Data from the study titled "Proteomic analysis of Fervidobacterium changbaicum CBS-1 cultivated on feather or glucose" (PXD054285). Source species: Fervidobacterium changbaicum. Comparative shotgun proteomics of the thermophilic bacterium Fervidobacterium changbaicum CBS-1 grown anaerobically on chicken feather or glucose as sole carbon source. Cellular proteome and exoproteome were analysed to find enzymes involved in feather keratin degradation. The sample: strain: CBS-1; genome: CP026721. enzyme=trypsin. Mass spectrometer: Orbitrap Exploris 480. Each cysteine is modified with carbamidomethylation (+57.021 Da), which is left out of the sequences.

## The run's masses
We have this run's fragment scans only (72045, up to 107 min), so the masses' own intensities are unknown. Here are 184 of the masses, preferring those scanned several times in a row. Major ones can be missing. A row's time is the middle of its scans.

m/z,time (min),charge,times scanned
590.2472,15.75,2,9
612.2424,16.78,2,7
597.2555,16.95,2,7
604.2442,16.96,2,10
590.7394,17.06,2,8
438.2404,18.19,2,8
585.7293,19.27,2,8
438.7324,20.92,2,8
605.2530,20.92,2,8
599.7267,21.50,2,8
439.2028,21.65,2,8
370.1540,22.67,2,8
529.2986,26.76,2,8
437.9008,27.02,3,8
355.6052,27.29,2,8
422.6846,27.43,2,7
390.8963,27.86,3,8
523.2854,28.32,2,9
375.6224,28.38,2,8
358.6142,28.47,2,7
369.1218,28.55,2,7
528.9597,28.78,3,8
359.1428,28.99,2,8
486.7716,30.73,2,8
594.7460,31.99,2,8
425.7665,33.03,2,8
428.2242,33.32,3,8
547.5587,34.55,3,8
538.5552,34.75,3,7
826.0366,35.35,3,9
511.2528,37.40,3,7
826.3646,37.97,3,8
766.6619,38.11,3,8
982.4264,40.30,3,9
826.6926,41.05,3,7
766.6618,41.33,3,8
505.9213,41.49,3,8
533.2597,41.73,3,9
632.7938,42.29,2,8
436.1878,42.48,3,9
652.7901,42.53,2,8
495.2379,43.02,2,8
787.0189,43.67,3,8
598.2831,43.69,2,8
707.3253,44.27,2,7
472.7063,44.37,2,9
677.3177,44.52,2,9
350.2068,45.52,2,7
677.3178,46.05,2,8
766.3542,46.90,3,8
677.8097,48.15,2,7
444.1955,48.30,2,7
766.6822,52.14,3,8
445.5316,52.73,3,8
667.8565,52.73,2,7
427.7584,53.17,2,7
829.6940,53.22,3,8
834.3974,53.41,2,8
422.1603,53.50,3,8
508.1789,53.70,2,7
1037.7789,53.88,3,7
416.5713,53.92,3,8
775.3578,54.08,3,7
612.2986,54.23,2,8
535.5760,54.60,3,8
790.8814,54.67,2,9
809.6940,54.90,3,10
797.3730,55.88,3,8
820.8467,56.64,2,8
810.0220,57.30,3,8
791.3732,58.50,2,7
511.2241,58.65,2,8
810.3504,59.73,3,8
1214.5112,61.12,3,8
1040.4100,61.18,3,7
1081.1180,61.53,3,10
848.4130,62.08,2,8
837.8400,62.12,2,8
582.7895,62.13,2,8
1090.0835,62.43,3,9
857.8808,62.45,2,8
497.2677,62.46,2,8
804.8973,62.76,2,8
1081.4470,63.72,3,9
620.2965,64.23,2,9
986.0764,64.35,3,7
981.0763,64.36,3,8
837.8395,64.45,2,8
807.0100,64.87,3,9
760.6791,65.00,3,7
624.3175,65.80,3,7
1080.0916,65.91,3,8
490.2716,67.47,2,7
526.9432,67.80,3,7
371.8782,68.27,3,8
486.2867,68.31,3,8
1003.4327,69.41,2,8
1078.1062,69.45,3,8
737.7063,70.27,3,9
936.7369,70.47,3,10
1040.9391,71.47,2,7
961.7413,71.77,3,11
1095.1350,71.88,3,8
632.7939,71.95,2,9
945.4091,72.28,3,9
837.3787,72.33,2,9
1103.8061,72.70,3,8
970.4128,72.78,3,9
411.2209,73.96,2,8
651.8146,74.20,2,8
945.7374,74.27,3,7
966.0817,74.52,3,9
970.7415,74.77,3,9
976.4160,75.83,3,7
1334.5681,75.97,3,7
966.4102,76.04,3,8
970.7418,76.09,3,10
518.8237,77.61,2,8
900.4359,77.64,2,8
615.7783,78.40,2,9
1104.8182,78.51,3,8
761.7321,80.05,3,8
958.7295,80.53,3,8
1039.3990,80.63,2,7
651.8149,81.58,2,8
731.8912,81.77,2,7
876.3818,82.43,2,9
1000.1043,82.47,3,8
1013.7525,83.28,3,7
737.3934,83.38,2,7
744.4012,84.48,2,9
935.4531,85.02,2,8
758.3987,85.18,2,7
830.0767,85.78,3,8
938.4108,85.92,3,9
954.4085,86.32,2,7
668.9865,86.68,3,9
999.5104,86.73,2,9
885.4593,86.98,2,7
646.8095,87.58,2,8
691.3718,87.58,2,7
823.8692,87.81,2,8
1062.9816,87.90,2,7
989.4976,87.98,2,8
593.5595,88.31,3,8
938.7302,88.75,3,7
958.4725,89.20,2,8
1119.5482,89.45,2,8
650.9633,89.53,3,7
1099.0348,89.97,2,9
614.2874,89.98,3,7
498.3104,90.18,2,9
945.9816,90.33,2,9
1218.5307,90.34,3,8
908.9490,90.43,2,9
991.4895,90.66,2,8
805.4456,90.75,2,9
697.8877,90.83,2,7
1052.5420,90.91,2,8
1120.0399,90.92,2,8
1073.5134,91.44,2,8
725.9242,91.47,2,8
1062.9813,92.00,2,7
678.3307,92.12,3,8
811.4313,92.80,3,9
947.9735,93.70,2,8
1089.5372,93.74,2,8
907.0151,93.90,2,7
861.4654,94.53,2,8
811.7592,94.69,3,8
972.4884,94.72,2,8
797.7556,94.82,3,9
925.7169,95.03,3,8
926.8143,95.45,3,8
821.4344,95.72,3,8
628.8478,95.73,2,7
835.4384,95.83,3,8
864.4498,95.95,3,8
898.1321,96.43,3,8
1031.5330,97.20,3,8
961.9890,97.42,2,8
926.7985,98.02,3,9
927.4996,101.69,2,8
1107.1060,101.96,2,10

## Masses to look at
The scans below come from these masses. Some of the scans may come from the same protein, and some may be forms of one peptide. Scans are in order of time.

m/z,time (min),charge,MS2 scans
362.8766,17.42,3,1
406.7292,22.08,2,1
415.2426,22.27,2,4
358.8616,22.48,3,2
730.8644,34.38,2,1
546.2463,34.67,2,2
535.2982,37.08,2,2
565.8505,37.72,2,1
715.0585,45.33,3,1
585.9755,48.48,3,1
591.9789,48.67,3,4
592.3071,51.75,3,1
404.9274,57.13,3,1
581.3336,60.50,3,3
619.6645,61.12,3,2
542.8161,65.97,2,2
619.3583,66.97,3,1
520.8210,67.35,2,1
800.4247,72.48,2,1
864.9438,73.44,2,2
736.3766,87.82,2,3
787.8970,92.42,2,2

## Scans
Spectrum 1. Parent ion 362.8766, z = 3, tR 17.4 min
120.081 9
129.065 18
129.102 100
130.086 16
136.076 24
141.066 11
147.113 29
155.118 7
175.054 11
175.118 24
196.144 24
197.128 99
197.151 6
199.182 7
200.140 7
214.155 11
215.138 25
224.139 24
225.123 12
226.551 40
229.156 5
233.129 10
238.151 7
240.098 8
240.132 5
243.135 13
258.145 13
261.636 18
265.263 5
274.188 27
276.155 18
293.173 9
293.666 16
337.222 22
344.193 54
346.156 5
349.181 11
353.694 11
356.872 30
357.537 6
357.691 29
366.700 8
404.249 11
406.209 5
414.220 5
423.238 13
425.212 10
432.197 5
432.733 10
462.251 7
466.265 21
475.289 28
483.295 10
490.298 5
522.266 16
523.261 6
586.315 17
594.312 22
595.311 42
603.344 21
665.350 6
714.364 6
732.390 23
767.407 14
Peptide candidates:
1) QLLEQAKEK (99%)
Protein: Phosphoglycerate kinase (pgk, A0ABX5QUW8)
Marked peaks:
129.102	y1-18
130.086	y1-17
147.113	y1
214.155	a2
224.139	b2-18
225.123	b2-17
238.151	y4^2
258.145	y2-18
276.155	y2
293.173	y5-18^2
293.666	y5-17^2
337.222	b3-18
356.872	prec-18^3
357.691	y6-18^2
366.700	y6^2
404.249	y3
423.238	y7^2
462.251	b8-17^2
466.265	b4-18
475.289	y4
586.315	y5-17
595.311	b5-17
603.344	y5
665.350	b6-18
714.364	y6-18
732.390	y6

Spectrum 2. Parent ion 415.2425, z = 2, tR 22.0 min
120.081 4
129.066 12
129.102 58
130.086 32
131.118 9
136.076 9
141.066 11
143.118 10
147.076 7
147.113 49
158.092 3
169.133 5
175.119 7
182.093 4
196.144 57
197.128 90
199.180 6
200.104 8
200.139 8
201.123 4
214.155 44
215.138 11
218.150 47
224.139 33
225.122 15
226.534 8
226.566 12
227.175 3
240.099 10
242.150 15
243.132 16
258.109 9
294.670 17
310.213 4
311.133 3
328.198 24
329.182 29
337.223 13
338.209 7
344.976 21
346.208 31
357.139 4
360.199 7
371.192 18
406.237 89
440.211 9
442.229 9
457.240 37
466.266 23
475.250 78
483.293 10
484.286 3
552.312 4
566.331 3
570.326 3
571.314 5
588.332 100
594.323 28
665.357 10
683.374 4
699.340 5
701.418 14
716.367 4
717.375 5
Compared with scan 1, this peptide measures about 257.14 Da lighter. Recurring here: scan 1's y1. Moved by the same mass, divided by the ion's charge: scan 1's y4 to 218.150 (y2 here), y5 to 346.208 (y3 here), y6 to 475.250 (y4 here), y7^2 to 294.670 (y5^2 here).
Peptide candidates:
1) QLLEQAK (99%)
Protein: Phosphoglycerate kinase (pgk, A0ABX5QUW8)
Marked peaks:
129.102	y1-18
130.086	y1-17
147.113	y1
199.180	internal-LL-28
200.104	internal-QA
200.139	y2-18
201.123	y2-17
214.155	a2
215.138	internal-LE-28
218.150	y2
224.139	b2-18
225.122	b2-17
227.175	internal-LL
240.099	internal-EQ-18
242.150	b2
243.132	internal-LE
258.109	internal-EQ
294.670	y5^2
328.198	y3-18
329.182	y3-17
337.223	b3-18
338.209	b3-17
346.208	y3
371.192	internal-LEQ
406.237	prec-18^2
442.229	internal-LEQA
457.240	y4-18
466.266	b4-18
475.250	y4
570.326	y5-18
571.314	y5-17
588.332	y5
594.323	b5-18
665.357	b6-18
683.374	b6
701.418	y6

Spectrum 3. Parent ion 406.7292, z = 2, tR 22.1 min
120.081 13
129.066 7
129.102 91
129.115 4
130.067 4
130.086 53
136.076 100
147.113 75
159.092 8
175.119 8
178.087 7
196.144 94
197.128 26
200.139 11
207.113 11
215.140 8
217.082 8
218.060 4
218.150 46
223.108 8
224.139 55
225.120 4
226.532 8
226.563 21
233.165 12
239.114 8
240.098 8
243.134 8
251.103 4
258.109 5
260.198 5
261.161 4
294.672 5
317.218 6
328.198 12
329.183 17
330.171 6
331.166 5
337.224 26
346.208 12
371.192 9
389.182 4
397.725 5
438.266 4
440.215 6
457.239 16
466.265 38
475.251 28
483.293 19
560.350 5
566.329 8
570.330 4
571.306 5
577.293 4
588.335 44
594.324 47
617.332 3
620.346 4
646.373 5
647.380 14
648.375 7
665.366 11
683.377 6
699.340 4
Compared with scan 2, the neutral mass is about 17.03 Da lighter. Shared peaks include that scan's y1, y2, y3, y4, y5 and y5^2.
Peptide candidates:
1) [-17.0265]-QLLEQAK (99%)
Protein: Phosphoglycerate kinase (pgk, A0ABX5QUW8)
Marked peaks:
129.102	y1-18
130.086	y1-17
147.113	y1
197.128	a2
200.139	y2-18
207.113	b2-18
218.150	y2
294.672	y5^2
328.198	y3-18
329.183	y3-17
346.208	y3
371.192	internal-LEQ
397.725	prec-18^2
457.239	y4-18
475.251	y4
571.306	y5-17
577.293	b5-18
588.335	y5

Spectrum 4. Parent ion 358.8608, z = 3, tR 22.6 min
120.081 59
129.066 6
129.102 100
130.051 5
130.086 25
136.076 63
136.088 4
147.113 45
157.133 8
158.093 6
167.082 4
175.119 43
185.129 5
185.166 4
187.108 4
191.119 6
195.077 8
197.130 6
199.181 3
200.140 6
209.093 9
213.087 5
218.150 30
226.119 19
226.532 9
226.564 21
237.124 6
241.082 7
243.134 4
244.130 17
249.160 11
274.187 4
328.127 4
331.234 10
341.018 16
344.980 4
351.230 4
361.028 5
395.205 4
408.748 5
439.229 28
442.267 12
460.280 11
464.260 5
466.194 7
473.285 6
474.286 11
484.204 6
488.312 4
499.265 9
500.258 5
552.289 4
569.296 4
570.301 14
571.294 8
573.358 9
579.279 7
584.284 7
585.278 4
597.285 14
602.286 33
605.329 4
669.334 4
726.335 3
Peptide candidates:
1) EEDKIELAK (99%)
Protein: Phosphoglycerate kinase (pgk, A0ABX5QUW8)
Marked peaks:
129.102	y1-18
130.086	y1-17
147.113	y1
200.140	y2-18
218.150	y2
241.082	b2-18
331.234	y3
351.230	y6^2
408.748	y7^2
442.267	y4-18
460.280	y4
464.260	y8-18^2
484.204	b4-18
573.358	y5
597.285	b5-18
726.335	b6-18

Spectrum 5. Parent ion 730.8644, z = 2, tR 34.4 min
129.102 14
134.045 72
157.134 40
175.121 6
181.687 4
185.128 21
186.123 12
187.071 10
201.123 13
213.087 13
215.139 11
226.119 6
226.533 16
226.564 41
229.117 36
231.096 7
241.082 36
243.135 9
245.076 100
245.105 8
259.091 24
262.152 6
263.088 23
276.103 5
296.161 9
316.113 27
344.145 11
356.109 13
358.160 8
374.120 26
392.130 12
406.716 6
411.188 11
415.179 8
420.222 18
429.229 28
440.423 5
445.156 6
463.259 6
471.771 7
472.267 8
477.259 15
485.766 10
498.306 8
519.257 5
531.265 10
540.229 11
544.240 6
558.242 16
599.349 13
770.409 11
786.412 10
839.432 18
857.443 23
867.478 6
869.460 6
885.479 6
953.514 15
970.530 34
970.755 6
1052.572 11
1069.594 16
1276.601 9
Peptide candidates:
1) ALGKQTGNSLVEED (99%)
Protein: Phosphoglycerate kinase (pgk, A0ABX5QUW8)
Marked peaks:
134.045	y1
157.134	a2
185.128	b2
186.123	internal-GK
201.123	internal-SL
229.117	internal-VE
231.096	internal-EE-28
241.082	internal-EE-18
245.076	y2-18
259.091	internal-EE
263.088	y2
358.160	internal-VEE
374.120	y3-18
392.130	y3
420.222	b9-18^2
429.229	b9^2
477.259	b10-17^2
485.766	b10^2
498.306	b5
599.349	b6
770.409	b8
839.432	b9-18
857.443	b9
953.514	b10-17
970.530	b10
1052.572	b11-17
1069.594	b11
1276.601	y12

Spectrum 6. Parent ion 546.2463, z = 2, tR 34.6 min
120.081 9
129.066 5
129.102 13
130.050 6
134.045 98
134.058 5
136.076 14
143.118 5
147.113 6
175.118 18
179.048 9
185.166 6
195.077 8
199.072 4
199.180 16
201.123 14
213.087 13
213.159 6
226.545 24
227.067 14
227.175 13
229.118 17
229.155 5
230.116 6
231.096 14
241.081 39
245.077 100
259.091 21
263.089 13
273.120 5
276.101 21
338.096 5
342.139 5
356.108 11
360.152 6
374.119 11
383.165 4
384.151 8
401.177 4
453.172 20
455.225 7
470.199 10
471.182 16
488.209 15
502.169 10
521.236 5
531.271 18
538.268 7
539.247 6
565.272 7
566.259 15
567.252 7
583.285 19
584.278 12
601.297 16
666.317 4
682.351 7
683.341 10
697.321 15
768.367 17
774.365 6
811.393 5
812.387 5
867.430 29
Against scan 5, the neutral mass is about 369.24 Da lighter. Recurring here: scan 5's y1 and y2. Moved by the same mass: scan 5's b6 to 230.116 (b2 here), b8 to 401.177 (b4 here), b9 to 488.209 (b5 here), b10 to 601.297 (b6 here).
Peptide candidates:
1) QTGNSLVEED (99%)
Protein: Phosphoglycerate kinase (pgk, A0ABX5QUW8)
Marked peaks:
134.045	y1
185.166	internal-LV-28
201.123	internal-SL
213.087	b2-17
213.159	internal-LV
229.118	internal-VE
230.116	b2
231.096	internal-EE-28
241.081	internal-EE-18
245.077	y2-18
259.091	internal-EE
263.089	y2
273.120	internal-TGN
360.152	internal-TGNS
374.119	y3-18
383.165	b4-18
384.151	b4-17
401.177	b4
470.199	b5-18
471.182	b5-17
488.209	b5
583.285	b6-18
584.278	b6-17
601.297	b6
682.351	b7-18
683.341	b7-17
811.393	b8-18
812.387	b8-17

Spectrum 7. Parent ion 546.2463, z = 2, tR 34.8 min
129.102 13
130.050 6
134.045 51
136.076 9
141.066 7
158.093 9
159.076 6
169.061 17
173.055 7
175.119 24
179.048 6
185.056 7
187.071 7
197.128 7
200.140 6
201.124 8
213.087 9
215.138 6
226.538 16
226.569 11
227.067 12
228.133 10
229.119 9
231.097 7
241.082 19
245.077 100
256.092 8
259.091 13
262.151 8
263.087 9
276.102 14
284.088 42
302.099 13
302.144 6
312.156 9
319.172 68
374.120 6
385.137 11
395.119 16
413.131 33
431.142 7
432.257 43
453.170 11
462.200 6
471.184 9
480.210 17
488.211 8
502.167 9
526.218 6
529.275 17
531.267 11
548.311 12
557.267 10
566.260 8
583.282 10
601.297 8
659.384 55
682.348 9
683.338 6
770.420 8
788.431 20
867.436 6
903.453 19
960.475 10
The same precursor as scan 6 and at about the same time. Recurring here: scan 6's b5, b6, y1 and y2.
Peptide candidates:
1) QTGNSLVEED (85%)
Protein: Phosphoglycerate kinase (pgk, A0ABX5QUW8)
Marked peaks:
134.045	y1
213.087	b2-17
245.077	y2-18
263.087	y2
374.120	y3-18
471.184	b5-17
488.211	b5
583.282	b6-18
601.297	b6
682.348	b7-18
683.338	b7-17

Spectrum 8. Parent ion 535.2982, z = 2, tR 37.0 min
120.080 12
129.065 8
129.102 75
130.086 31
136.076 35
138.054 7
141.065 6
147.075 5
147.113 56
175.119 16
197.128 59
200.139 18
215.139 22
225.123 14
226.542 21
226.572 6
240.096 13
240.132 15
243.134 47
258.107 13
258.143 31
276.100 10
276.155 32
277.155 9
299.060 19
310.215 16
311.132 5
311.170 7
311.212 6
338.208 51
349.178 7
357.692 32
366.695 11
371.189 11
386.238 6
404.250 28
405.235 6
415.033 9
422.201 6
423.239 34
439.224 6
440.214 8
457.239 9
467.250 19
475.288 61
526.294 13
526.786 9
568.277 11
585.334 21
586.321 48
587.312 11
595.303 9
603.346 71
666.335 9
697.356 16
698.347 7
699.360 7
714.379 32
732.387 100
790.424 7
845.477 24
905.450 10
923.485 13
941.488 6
Relative to scan 1, the neutral mass is about 17.03 Da lighter. Shared peaks include scan 1's y1, y2, y3, y4, y5, y6, y6^2 and y7^2.
Peptide candidates:
1) [-17.0265]-QLLEQAKEK (99%)
Protein: Phosphoglycerate kinase (pgk, A0ABX5QUW8)
Marked peaks:
129.102	y1-18
130.086	y1-17
147.113	y1
197.128	a2
200.139	internal-AK
215.139	internal-LE-28
225.123	b2
240.096	internal-EQ-18
243.134	internal-LE
258.107	internal-EQ
258.143	y2-18
276.155	y2
310.215	a3
338.208	b3
357.692	y6-18^2
366.695	y6^2
371.189	internal-LEQ
386.238	y3-18
404.250	y3
423.239	y7^2
457.239	internal-EQAK
467.250	b4
475.288	y4
526.294	prec-18^2
526.786	prec-17^2
585.334	y5-18
586.321	y5-17
595.303	b5
603.346	y5
714.379	y6-18
732.387	y6
845.477	y7
923.485	b8

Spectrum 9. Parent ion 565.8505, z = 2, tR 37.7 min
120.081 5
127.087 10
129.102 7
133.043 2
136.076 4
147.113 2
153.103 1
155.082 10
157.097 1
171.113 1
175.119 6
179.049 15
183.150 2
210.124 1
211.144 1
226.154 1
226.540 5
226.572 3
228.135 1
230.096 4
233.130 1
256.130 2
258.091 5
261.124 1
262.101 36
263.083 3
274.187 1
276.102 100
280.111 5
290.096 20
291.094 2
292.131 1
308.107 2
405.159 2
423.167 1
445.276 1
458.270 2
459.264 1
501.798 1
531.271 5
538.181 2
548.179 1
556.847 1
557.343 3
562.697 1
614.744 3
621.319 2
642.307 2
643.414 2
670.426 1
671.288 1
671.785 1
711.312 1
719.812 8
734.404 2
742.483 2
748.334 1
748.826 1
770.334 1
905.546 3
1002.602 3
Peptide candidates:
1) KPYVVVLGGAK (80%)
Protein: Phosphoglycerate kinase (pgk, A0ABX5QUW8), if the peptide is right
Marked peaks:
129.102	y1-18
136.076	imm Y
147.113	y1
226.154	b2
445.276	y5
501.798	y10^2
556.847	prec-18^2
557.343	prec-17^2
643.414	y7
742.483	y8
905.546	y9
1002.602	y10

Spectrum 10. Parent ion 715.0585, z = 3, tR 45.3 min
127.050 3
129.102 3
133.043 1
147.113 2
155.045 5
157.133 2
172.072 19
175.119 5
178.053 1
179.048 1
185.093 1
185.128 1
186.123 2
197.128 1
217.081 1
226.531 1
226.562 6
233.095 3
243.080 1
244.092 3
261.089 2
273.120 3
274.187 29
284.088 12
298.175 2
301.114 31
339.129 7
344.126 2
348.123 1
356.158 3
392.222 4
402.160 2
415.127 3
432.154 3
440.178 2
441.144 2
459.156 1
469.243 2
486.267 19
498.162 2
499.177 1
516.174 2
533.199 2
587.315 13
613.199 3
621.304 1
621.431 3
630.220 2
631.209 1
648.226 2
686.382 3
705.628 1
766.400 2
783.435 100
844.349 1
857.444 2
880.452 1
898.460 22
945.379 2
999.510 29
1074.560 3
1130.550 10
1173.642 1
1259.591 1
Compared with scan 5, the neutral mass is about 682.44 Da heavier. The peaks in common include that scan's b2 and b9. Shifted by that mass: that scan's y3 to 1074.560 (y9 here).
Peptide candidates:
1) ALGKQTGNSLVEEDKIELAK (90%)
Protein: Phosphoglycerate kinase (pgk, A0ABX5QUW8)
Marked peaks:
129.102	y1-18
147.113	y1
157.133	a2
185.128	b2
587.315	y10^2
857.444	b9
898.460	b17-17^2
1074.560	y9
1173.642	y10

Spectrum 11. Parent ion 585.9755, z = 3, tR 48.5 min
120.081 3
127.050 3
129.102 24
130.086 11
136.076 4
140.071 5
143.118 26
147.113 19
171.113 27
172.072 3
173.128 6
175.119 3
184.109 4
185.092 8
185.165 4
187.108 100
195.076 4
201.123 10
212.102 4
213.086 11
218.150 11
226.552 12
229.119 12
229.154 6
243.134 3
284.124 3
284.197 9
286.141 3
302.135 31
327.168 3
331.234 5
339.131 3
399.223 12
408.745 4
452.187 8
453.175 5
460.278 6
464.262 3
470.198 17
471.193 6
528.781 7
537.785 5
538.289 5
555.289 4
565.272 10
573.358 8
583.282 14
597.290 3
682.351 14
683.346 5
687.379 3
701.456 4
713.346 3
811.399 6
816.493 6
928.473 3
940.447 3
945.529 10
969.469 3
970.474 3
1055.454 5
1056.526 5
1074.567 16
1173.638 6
Relative to scan 10, the neutral mass is about 387.25 Da lighter. The peaks in common include that scan's y1, y9 and y10. Moved by the same mass: scan 10's b9 to 470.198 (b5 here).
Peptide candidates:
1) QT[-18.0106]GNSLVEEDKIELAK (85%)
Protein: Phosphoglycerate kinase (pgk, A0ABX5QUW8)
Marked peaks:
129.102	y1-18
130.086	y1-17
147.113	y1
184.109	a2
195.076	b2-17
201.123	y2-17
212.102	b2
218.150	y2
331.234	y3
408.745	y7^2
452.187	b5-18
453.175	b5-17
460.278	y4
464.262	y8-18^2
470.198	b5
528.781	y9-18^2
537.785	y9^2
538.289	y9^2 isotope
555.289	a6
565.272	b6-18
573.358	y5
583.282	b6
682.351	b7
687.379	y12^2
701.456	y6
713.346	b13^2
811.399	b8
940.447	b9
945.529	y8
1055.454	b10
1074.567	y9
1173.638	y10

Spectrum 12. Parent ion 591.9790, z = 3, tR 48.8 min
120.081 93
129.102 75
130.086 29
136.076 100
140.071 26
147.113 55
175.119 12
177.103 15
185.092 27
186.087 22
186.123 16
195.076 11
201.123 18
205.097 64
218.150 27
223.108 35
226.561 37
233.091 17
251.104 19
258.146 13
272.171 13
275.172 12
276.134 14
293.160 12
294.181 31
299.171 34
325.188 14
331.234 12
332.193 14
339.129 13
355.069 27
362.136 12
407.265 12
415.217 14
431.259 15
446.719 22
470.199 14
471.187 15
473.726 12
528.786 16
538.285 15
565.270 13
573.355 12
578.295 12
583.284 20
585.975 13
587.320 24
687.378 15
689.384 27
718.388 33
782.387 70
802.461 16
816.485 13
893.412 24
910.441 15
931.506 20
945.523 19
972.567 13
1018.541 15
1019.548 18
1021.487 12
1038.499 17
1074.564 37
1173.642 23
Compared with scan 11, the neutral mass is about 18.01 Da heavier. Shared peaks include scan 11's y1, y2, y3, y5, y8, y9, y10 and y12^2.
Peptide candidates:
1) QTGNSLVEEDKIELAK (99%)
Protein: Phosphoglycerate kinase (pgk, A0ABX5QUW8)
Marked peaks:
129.102	y1-18
130.086	y1-17
147.113	y1
201.123	y2-17
218.150	y2
331.234	y3
470.199	b5-18
471.187	b5-17
528.786	y9-18^2
573.355	y5
583.284	b6-18
585.975	prec-18^3
587.320	y10^2
687.378	y12^2
816.485	y7
945.523	y8
1074.564	y9
1173.642	y10
Likely interfering peptide: YSEISDVIQK [z=2] - b2 251.104, y2 275.172, y6 689.384, y7 802.461, y8 931.506, y9 1018.541

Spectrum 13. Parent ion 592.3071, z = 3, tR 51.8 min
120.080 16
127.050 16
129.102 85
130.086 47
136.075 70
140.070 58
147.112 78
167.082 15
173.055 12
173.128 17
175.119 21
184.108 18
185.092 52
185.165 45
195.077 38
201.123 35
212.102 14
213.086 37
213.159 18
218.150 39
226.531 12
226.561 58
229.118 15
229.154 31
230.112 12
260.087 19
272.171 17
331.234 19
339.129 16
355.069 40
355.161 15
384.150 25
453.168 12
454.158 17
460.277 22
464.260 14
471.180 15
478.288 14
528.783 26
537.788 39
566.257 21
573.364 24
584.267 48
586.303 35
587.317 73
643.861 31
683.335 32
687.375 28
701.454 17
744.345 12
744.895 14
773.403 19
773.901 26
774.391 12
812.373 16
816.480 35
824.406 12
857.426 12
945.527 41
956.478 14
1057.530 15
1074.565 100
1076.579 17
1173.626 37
Against scan 12, the neutral mass is about 0.98 Da heavier. Recurring here: scan 12's y3, y5, y7, y8, y9, y10, y10^2 and y12^2.
Peptide candidates:
1) QTGN[+0.9840]SLVEEDKIELAK (98%)
Protein: Phosphoglycerate kinase (pgk, A0ABX5QUW8)
Marked peaks:
129.102	y1-18
130.086	y1-17
147.112	y1
173.055	internal-GN[+0.9840]
185.165	internal-LV-28
201.123	y2-17
212.102	b2-18
213.086	b2-17
213.159	internal-LV
218.150	y2
229.118	internal-VE
230.112	b2
260.087	internal-GN[+0.9840]S
331.234	y3
384.150	b4-18
460.277	y4
464.260	y8-18^2
471.180	b5-18
528.783	y9-18^2
537.788	y9^2
573.364	y5
584.267	b6-18
586.303	prec-18^3
587.317	y10^2
643.861	y11^2
683.335	b7-18
687.375	y12^2
701.454	y6
744.895	y13^2
773.403	y14^2
773.901	y14^2 isotope
812.373	b8-18
816.480	y7
945.527	y8
1057.530	y9-17
1074.565	y9
1173.626	y10

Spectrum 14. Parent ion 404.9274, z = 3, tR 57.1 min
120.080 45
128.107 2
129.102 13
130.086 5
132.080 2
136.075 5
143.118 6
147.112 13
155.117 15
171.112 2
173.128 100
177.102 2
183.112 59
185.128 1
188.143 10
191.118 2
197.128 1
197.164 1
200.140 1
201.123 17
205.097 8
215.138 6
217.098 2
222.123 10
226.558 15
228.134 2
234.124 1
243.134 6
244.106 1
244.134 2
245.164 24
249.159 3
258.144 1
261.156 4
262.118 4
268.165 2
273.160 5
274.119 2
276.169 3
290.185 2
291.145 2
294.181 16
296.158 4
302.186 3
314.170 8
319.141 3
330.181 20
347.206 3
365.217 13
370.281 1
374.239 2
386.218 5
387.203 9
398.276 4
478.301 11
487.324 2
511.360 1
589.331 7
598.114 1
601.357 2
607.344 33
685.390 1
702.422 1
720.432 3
Peptide candidates:
1) KIGVITNLLNK (90%)
Protein: Phosphoglycerate kinase (pgk, A0ABX5QUW8)
Marked peaks:
129.102	y1-18
130.086	y1-17
147.112	y1
261.156	y2
370.281	a4
374.239	y3
398.276	b4
487.324	y4
511.360	b5
685.390	y6-17

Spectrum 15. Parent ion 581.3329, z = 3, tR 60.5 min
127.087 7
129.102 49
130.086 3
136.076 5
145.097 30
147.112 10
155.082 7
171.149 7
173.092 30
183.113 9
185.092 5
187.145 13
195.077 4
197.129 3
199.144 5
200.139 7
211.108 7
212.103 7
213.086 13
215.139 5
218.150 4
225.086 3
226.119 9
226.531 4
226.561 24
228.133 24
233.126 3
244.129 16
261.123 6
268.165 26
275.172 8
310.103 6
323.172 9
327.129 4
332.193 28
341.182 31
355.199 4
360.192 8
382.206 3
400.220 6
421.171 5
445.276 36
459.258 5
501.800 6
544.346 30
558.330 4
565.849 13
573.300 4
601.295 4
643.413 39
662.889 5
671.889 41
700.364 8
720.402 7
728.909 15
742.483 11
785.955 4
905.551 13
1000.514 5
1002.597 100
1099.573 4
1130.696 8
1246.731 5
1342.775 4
Peptide candidates:
1) ATLNPDKPYVVVLGGAK (99%)
Protein: Phosphoglycerate kinase (pgk, A0ABX5QUW8)
Marked peaks:
129.102	y1-18
130.086	y1-17
136.076	imm Y
145.097	a2
147.112	y1
155.082	b2-18
171.149	internal-VV-28
173.092	b2
185.092	internal-PD-28
187.145	internal-TL-28
197.129	internal-TL-18
199.144	internal-VV
200.139	y2-18
212.103	internal-NP
213.086	internal-PD
215.139	internal-TL
218.150	y2
228.133	internal-LN
233.126	internal-PY-28
244.129	internal-DK
261.123	internal-PY
268.165	b3-18
275.172	y3
327.129	internal-NPD
332.193	y4
341.182	internal-PDK
360.192	internal-PYV
382.206	b4-18
400.220	b4
445.276	y5
459.258	internal-PYVV
501.800	y10^2
544.346	y6
558.330	internal-PYVVV
565.849	y11^2
601.295	internal-PDKPY
643.413	y7
662.889	y13-18^2
671.889	y13^2
700.364	internal-PDKPYV
720.402	y14-17^2
728.909	y14^2
742.483	y8
905.551	y9
1000.514	b9
1002.597	y10
1099.573	b10
1130.696	y11
1342.775	y13

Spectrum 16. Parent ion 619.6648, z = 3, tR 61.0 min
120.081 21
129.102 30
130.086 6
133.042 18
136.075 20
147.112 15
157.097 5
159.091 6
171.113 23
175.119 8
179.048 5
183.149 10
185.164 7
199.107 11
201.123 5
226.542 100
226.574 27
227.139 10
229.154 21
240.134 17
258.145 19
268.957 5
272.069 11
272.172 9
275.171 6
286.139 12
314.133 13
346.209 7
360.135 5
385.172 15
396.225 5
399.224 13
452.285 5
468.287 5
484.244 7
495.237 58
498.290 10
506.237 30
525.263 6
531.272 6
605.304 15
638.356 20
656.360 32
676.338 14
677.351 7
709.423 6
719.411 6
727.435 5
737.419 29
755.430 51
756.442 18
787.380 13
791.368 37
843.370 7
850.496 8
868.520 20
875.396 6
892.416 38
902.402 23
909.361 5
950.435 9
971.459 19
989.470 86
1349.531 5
Peptide candidates:
1) EKGVELVIPTDAVCAQK (99%)
Protein: Phosphoglycerate kinase (pgk, A0ABX5QUW8)
Marked peaks:
129.102	y1-18
130.086	y1-17
133.042	imm C(cam)
147.112	y1
157.097	internal-GV
171.113	internal-AV
199.107	b4-17^2
240.134	b2-18
258.145	b2
275.171	y2
286.139	internal-GVE
314.133	internal-PTD
346.209	y3
360.135	internal-CAQ
385.172	internal-PTDA
396.225	b4-18
399.224	internal-GVEL
495.237	y9^2
506.237	y4
525.263	b5-18
605.304	y5
638.356	b6-18
656.360	b6
676.338	y6
727.435	a7
737.419	b7-18
755.430	b7
791.368	y7
850.496	b8-18
868.520	b8
875.396	y8-17
892.416	y8
971.459	y9-18
989.470	y9

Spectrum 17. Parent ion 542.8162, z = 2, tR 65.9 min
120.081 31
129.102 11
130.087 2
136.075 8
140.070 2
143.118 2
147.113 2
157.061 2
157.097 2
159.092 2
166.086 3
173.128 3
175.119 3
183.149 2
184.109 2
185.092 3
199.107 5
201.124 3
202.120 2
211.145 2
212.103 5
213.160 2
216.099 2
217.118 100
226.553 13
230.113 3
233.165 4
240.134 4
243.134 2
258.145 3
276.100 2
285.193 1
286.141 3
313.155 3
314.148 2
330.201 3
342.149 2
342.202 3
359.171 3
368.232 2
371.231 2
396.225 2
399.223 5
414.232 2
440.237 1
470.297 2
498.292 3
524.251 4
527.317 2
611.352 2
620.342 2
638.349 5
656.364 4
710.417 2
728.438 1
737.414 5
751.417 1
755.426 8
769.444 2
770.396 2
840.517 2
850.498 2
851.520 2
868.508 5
Compared with scan 16, this peptide measures about 772.35 Da lighter. Recurring here: that scan's b2, b6, b7 and b8. Moved by the same mass: scan 16's y9 to 217.118 (y2 here).
Peptide candidates:
1) EKGVELVIPT (98%)
Protein: Phosphoglycerate kinase (pgk, A0ABX5QUW8)
Marked peaks:
129.102	internal-GV-28
157.097	internal-GV
183.149	internal-IP-28
199.107	y2-18
211.145	internal-IP
213.160	internal-LV
217.118	y2
240.134	b2-18
243.134	internal-EL
258.145	b2
285.193	internal-KGV
286.141	internal-GVE
330.201	y3
342.202	internal-VEL
396.225	b4-18
399.223	internal-GVEL
414.232	b4
638.349	b6-18
656.364	b6
737.414	b7-18
755.426	b7
840.517	a8
850.498	b8-18
868.508	b8

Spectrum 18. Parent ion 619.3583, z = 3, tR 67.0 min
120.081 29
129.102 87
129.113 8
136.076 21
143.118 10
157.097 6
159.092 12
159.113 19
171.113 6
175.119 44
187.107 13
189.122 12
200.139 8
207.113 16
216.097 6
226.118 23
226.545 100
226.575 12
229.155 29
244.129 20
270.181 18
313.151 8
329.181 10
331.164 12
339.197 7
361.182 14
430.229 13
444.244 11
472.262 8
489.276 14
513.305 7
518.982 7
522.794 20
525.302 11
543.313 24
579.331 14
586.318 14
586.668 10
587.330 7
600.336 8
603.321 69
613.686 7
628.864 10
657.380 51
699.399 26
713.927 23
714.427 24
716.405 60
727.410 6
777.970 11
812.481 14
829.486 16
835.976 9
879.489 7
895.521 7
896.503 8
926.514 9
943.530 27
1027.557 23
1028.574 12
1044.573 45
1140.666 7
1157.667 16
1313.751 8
Peptide candidates:
1) VSDKIGVITNLLNKADR (99%)
Protein: Phosphoglycerate kinase (pgk, A0ABX5QUW8)
Marked peaks:
129.102	internal-GV-28
129.113	imm R
143.118	internal-IG-28
157.097	internal-GV
159.113	a2
171.113	internal-IG
175.119	y1
187.107	b2
200.139	internal-KA
216.097	internal-TN
244.129	internal-DK
270.181	internal-IGV
329.181	internal-ITN
361.182	y3
430.229	b4
444.244	internal-SDKI
472.262	y8^2
489.276	y4
518.982	y14^3
522.794	y9^2
525.302	b5-18
543.313	b5
579.331	y10^2
600.336	b6
603.321	y5
613.686	prec-17^3
628.864	y11^2
657.380	y12^2
699.399	b7
713.927	y13^2
714.427	y13^2 isotope
716.405	y6
777.970	y14^2
812.481	b8
829.486	y7
895.521	b9-18
896.503	b9-17
926.514	y8-17
943.530	y8
1027.557	y9-17
1044.573	y9
1140.666	b11
1157.667	y10
1313.751	y12

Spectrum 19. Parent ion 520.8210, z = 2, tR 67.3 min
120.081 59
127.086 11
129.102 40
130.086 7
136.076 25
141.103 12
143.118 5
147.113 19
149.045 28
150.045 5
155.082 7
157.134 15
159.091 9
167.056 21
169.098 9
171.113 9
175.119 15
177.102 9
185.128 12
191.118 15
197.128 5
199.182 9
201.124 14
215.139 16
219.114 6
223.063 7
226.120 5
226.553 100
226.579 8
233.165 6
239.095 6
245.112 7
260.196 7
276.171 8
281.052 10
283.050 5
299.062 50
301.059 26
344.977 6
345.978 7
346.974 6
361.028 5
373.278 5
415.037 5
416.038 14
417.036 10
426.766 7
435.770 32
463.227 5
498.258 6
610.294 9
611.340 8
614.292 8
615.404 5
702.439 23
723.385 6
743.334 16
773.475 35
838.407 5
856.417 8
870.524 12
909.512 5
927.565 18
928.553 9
Peptide candidates:
1) IGPASIELIK (99%)
Protein: Phosphoglycerate kinase (pgk, A0ABX5QUW8)
Marked peaks:
129.102	y1-18
130.086	y1-17
143.118	a2
147.113	y1
171.113	b2
226.120	internal-GPA
260.196	y2
373.278	y3
426.766	y8-18^2
435.770	y8^2
498.258	internal-PASIE
611.340	internal-PASIEL
615.404	y5
702.439	y6
773.475	y7
870.524	y8
927.565	y9

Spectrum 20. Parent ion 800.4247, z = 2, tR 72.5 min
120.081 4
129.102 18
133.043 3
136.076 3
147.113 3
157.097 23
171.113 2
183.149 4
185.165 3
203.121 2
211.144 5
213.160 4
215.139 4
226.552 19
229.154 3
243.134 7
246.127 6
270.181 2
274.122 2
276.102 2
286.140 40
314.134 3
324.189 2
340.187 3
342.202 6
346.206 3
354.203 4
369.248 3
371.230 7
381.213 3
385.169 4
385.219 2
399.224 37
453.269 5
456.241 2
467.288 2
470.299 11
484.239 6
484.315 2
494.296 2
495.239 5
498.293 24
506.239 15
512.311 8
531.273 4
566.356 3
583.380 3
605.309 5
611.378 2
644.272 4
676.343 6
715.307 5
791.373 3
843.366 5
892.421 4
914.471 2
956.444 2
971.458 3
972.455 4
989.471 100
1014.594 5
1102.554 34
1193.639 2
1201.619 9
Against scan 16, this peptide measures about 257.14 Da lighter. The peaks in common include scan 16's y3, y4, y5, y6, y7, y8, y9 and y9^2. Shifted by that mass: scan 16's b6 to 399.224 (b4 here), b7 to 498.293 (b5 here), b8 to 611.378 (b6 here).
Peptide candidates:
1) GVELVIPTDAVCAQK (99%)
Protein: Phosphoglycerate kinase (pgk, A0ABX5QUW8)
Marked peaks:
129.102	a2
133.043	imm C(cam)
147.113	y1
157.097	b2
171.113	internal-AV
183.149	internal-IP-28
185.165	internal-LV-28
211.144	internal-IP
213.160	internal-LV
215.139	internal-EL-28
243.134	internal-EL
286.140	b3
314.134	internal-PTD
324.189	internal-VEL-18
342.202	internal-VEL
346.206	y3
371.230	a4
381.213	b4-18
385.169	internal-PTDA
399.224	b4
470.299	a5
484.239	internal-PTDAV
495.239	y9^2
498.293	b5
506.239	y4
583.380	a6
605.309	y5
611.378	b6
644.272	internal-PTDAVC
676.343	y6
791.373	y7
892.421	y8
971.458	y9-18
972.455	y9-17
989.471	y9
1102.554	y10
1201.619	y11

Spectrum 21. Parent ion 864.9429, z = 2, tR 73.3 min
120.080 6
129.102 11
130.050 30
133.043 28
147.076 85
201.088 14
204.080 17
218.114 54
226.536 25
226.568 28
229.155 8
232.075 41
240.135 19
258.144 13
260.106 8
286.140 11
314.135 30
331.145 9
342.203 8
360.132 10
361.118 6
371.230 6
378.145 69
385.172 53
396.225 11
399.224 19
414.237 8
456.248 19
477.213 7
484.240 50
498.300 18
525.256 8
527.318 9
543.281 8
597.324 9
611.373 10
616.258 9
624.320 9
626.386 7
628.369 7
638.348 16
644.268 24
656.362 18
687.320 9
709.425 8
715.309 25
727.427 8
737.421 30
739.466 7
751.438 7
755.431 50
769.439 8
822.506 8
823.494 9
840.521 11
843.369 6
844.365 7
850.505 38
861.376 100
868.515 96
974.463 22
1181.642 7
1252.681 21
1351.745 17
Against scan 16, the neutral mass is about 128.10 Da lighter. Recurring here: scan 16's b2, b6, b7 and b8. Shifted by that mass: scan 16's y3 to 218.114 (y2 here), y4 to 378.145 (y3 here), y5 to 477.213 (y4 here), y9 to 861.376 (y8 here).
Peptide candidates:
1) EKGVELVIPTDAVCAQ (99%)
Protein: Phosphoglycerate kinase (pgk, A0ABX5QUW8)
Marked peaks:
130.050	y1-17
133.043	imm C(cam)
147.076	y1
201.088	y2-17
204.080	internal-CA-28
218.114	y2
232.075	internal-CA
240.135	b2-18
258.144	b2
260.106	internal-VC
286.140	internal-GVE
314.135	internal-PTD
331.145	internal-AVC
342.203	internal-VEL
360.132	y3-18
361.118	y3-17
378.145	y3
385.172	internal-PTDA
396.225	b4-18
399.224	internal-GVEL
414.237	b4
477.213	y4
484.240	internal-PTDAV
543.281	b5
628.369	a6
638.348	b6-18
644.268	internal-PTDAVC
656.362	b6
737.421	b7-18
755.431	b7
840.521	a8
843.369	y8-18
844.365	y8-18 isotope
850.505	b8-18
861.376	y8
868.515	b8
974.463	y9
1181.642	b11
1252.681	b12
1351.745	b13

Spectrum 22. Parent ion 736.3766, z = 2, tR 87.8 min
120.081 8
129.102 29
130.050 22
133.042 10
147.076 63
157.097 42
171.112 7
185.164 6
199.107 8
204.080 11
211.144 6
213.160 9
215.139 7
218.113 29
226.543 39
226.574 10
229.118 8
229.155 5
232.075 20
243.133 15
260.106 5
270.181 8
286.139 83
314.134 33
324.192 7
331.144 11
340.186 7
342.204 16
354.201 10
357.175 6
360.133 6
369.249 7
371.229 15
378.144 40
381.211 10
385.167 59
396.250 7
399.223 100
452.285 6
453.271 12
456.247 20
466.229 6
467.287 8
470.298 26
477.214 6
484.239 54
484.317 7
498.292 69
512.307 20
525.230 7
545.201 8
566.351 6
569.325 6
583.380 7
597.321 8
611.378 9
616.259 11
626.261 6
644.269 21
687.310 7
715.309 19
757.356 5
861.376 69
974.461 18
Compared with scan 20, the neutral mass is about 128.10 Da lighter. Shared peaks include scan 20's b2, b3, b4, b5 and b6. Shifted by that mass: that scan's y3 to 218.113 (y2 here), y4 to 378.144 (y3 here), y5 to 477.214 (y4 here), y9 to 861.376 (y8 here), y10 to 974.461 (y9 here).
Peptide candidates:
1) GVELVIPTDAVCAQ (99%)
Protein: Phosphoglycerate kinase (pgk, A0ABX5QUW8)
Marked peaks:
129.102	a2
130.050	y1-17
133.042	imm C(cam)
147.076	y1
157.097	b2
171.112	internal-AV
185.164	internal-LV-28
199.107	internal-PT
204.080	internal-CA-28
211.144	internal-IP
213.160	internal-LV
215.139	internal-EL-28
218.113	y2
229.118	internal-VE
232.075	internal-CA
243.133	internal-EL
260.106	internal-VC
286.139	b3
314.134	internal-PTD
324.192	internal-VEL-18
331.144	internal-AVC
342.204	internal-VEL
360.133	y3-18
371.229	a4
378.144	y3
381.211	b4-18
399.223	b4
470.298	a5
477.214	y4
484.239	internal-PTDAV
498.292	b5
583.380	a6
611.378	b6
644.269	internal-PTDAVC
861.376	y8
974.461	y9

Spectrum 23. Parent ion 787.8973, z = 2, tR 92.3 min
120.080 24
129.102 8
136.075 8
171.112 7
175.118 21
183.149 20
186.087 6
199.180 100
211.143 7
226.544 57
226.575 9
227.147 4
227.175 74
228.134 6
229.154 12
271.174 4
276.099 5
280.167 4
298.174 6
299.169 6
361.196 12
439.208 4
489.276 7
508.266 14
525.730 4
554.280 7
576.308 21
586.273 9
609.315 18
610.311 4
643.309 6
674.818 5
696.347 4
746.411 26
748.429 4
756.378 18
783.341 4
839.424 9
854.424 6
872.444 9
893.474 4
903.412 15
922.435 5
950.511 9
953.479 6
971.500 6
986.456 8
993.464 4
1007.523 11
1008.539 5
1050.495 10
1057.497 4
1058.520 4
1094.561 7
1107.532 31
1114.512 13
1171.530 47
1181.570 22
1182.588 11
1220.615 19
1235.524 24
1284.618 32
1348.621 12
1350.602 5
Peptide candidates:
1) IIIGGAM[+15.9949]M[+15.9949]FTFWR (99%)
Protein: Phosphoglycerate kinase (pgk, A0ABX5QUW8)
Marked peaks:
120.080	imm F
175.118	y1
186.087	internal-GGA
199.180	a2
227.175	b2
228.134	internal-IGG
276.099	internal-GAM[+15.9949]
299.169	internal-IGGA
361.196	y2
508.266	y3
525.730	y7^2
609.315	y4
674.818	y11^2
756.378	y5
903.412	y6
986.456	y7-64
1114.512	y9-64
1171.530	y10-64
1235.524	y10
1284.618	y11-64
1348.621	y11

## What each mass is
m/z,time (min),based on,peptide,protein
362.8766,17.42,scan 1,QLLEQAKEK,pgk
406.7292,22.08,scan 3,[-17.0265]-QLLEQAK,pgk
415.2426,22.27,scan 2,QLLEQAK,pgk
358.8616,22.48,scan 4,EEDKIELAK,pgk
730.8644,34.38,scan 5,ALGKQTGNSLVEED,pgk
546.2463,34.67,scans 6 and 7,QTGNSLVEED,pgk
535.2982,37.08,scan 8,[-17.0265]-QLLEQAKEK,pgk
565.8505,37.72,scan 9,KPYVVVLGGAK (uncertain),"pgk, if the peptide is right"
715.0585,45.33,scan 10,ALGKQTGNSLVEEDKIELAK,pgk
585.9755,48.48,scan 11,QT[-18.0106]GNSLVEEDKIELAK,pgk
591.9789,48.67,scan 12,QTGNSLVEEDKIELAK,pgk
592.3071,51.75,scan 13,QTGN[+0.9840]SLVEEDKIELAK,pgk
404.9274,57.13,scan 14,KIGVITNLLNK,pgk
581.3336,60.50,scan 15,ATLNPDKPYVVVLGGAK,pgk
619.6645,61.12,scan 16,EKGVELVIPTDAVCAQK,pgk
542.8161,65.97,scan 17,EKGVELVIPT,pgk
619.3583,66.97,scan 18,VSDKIGVITNLLNKADR,pgk
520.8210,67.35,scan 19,IGPASIELIK,pgk
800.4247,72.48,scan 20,GVELVIPTDAVCAQK,pgk
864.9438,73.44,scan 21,EKGVELVIPTDAVCAQ,pgk
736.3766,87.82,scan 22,GVELVIPTDAVCAQ,pgk
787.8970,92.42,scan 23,IIIGGAM[+15.9949]M[+15.9949]FTFWR,pgk

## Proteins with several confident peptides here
- Scans 1, 2, 3, 4, 5, 6, 7, 8, 10, 11, 12, 13, 14, 15, 16, 17, 18, 19, 20, 21, 22 and 23: 17 peptides of Phosphoglycerate kinase (pgk, A0ABX5QUW8). These scans cover residues 181-271 and 296-305 of its 399 residues. Scan 9 may belong here too.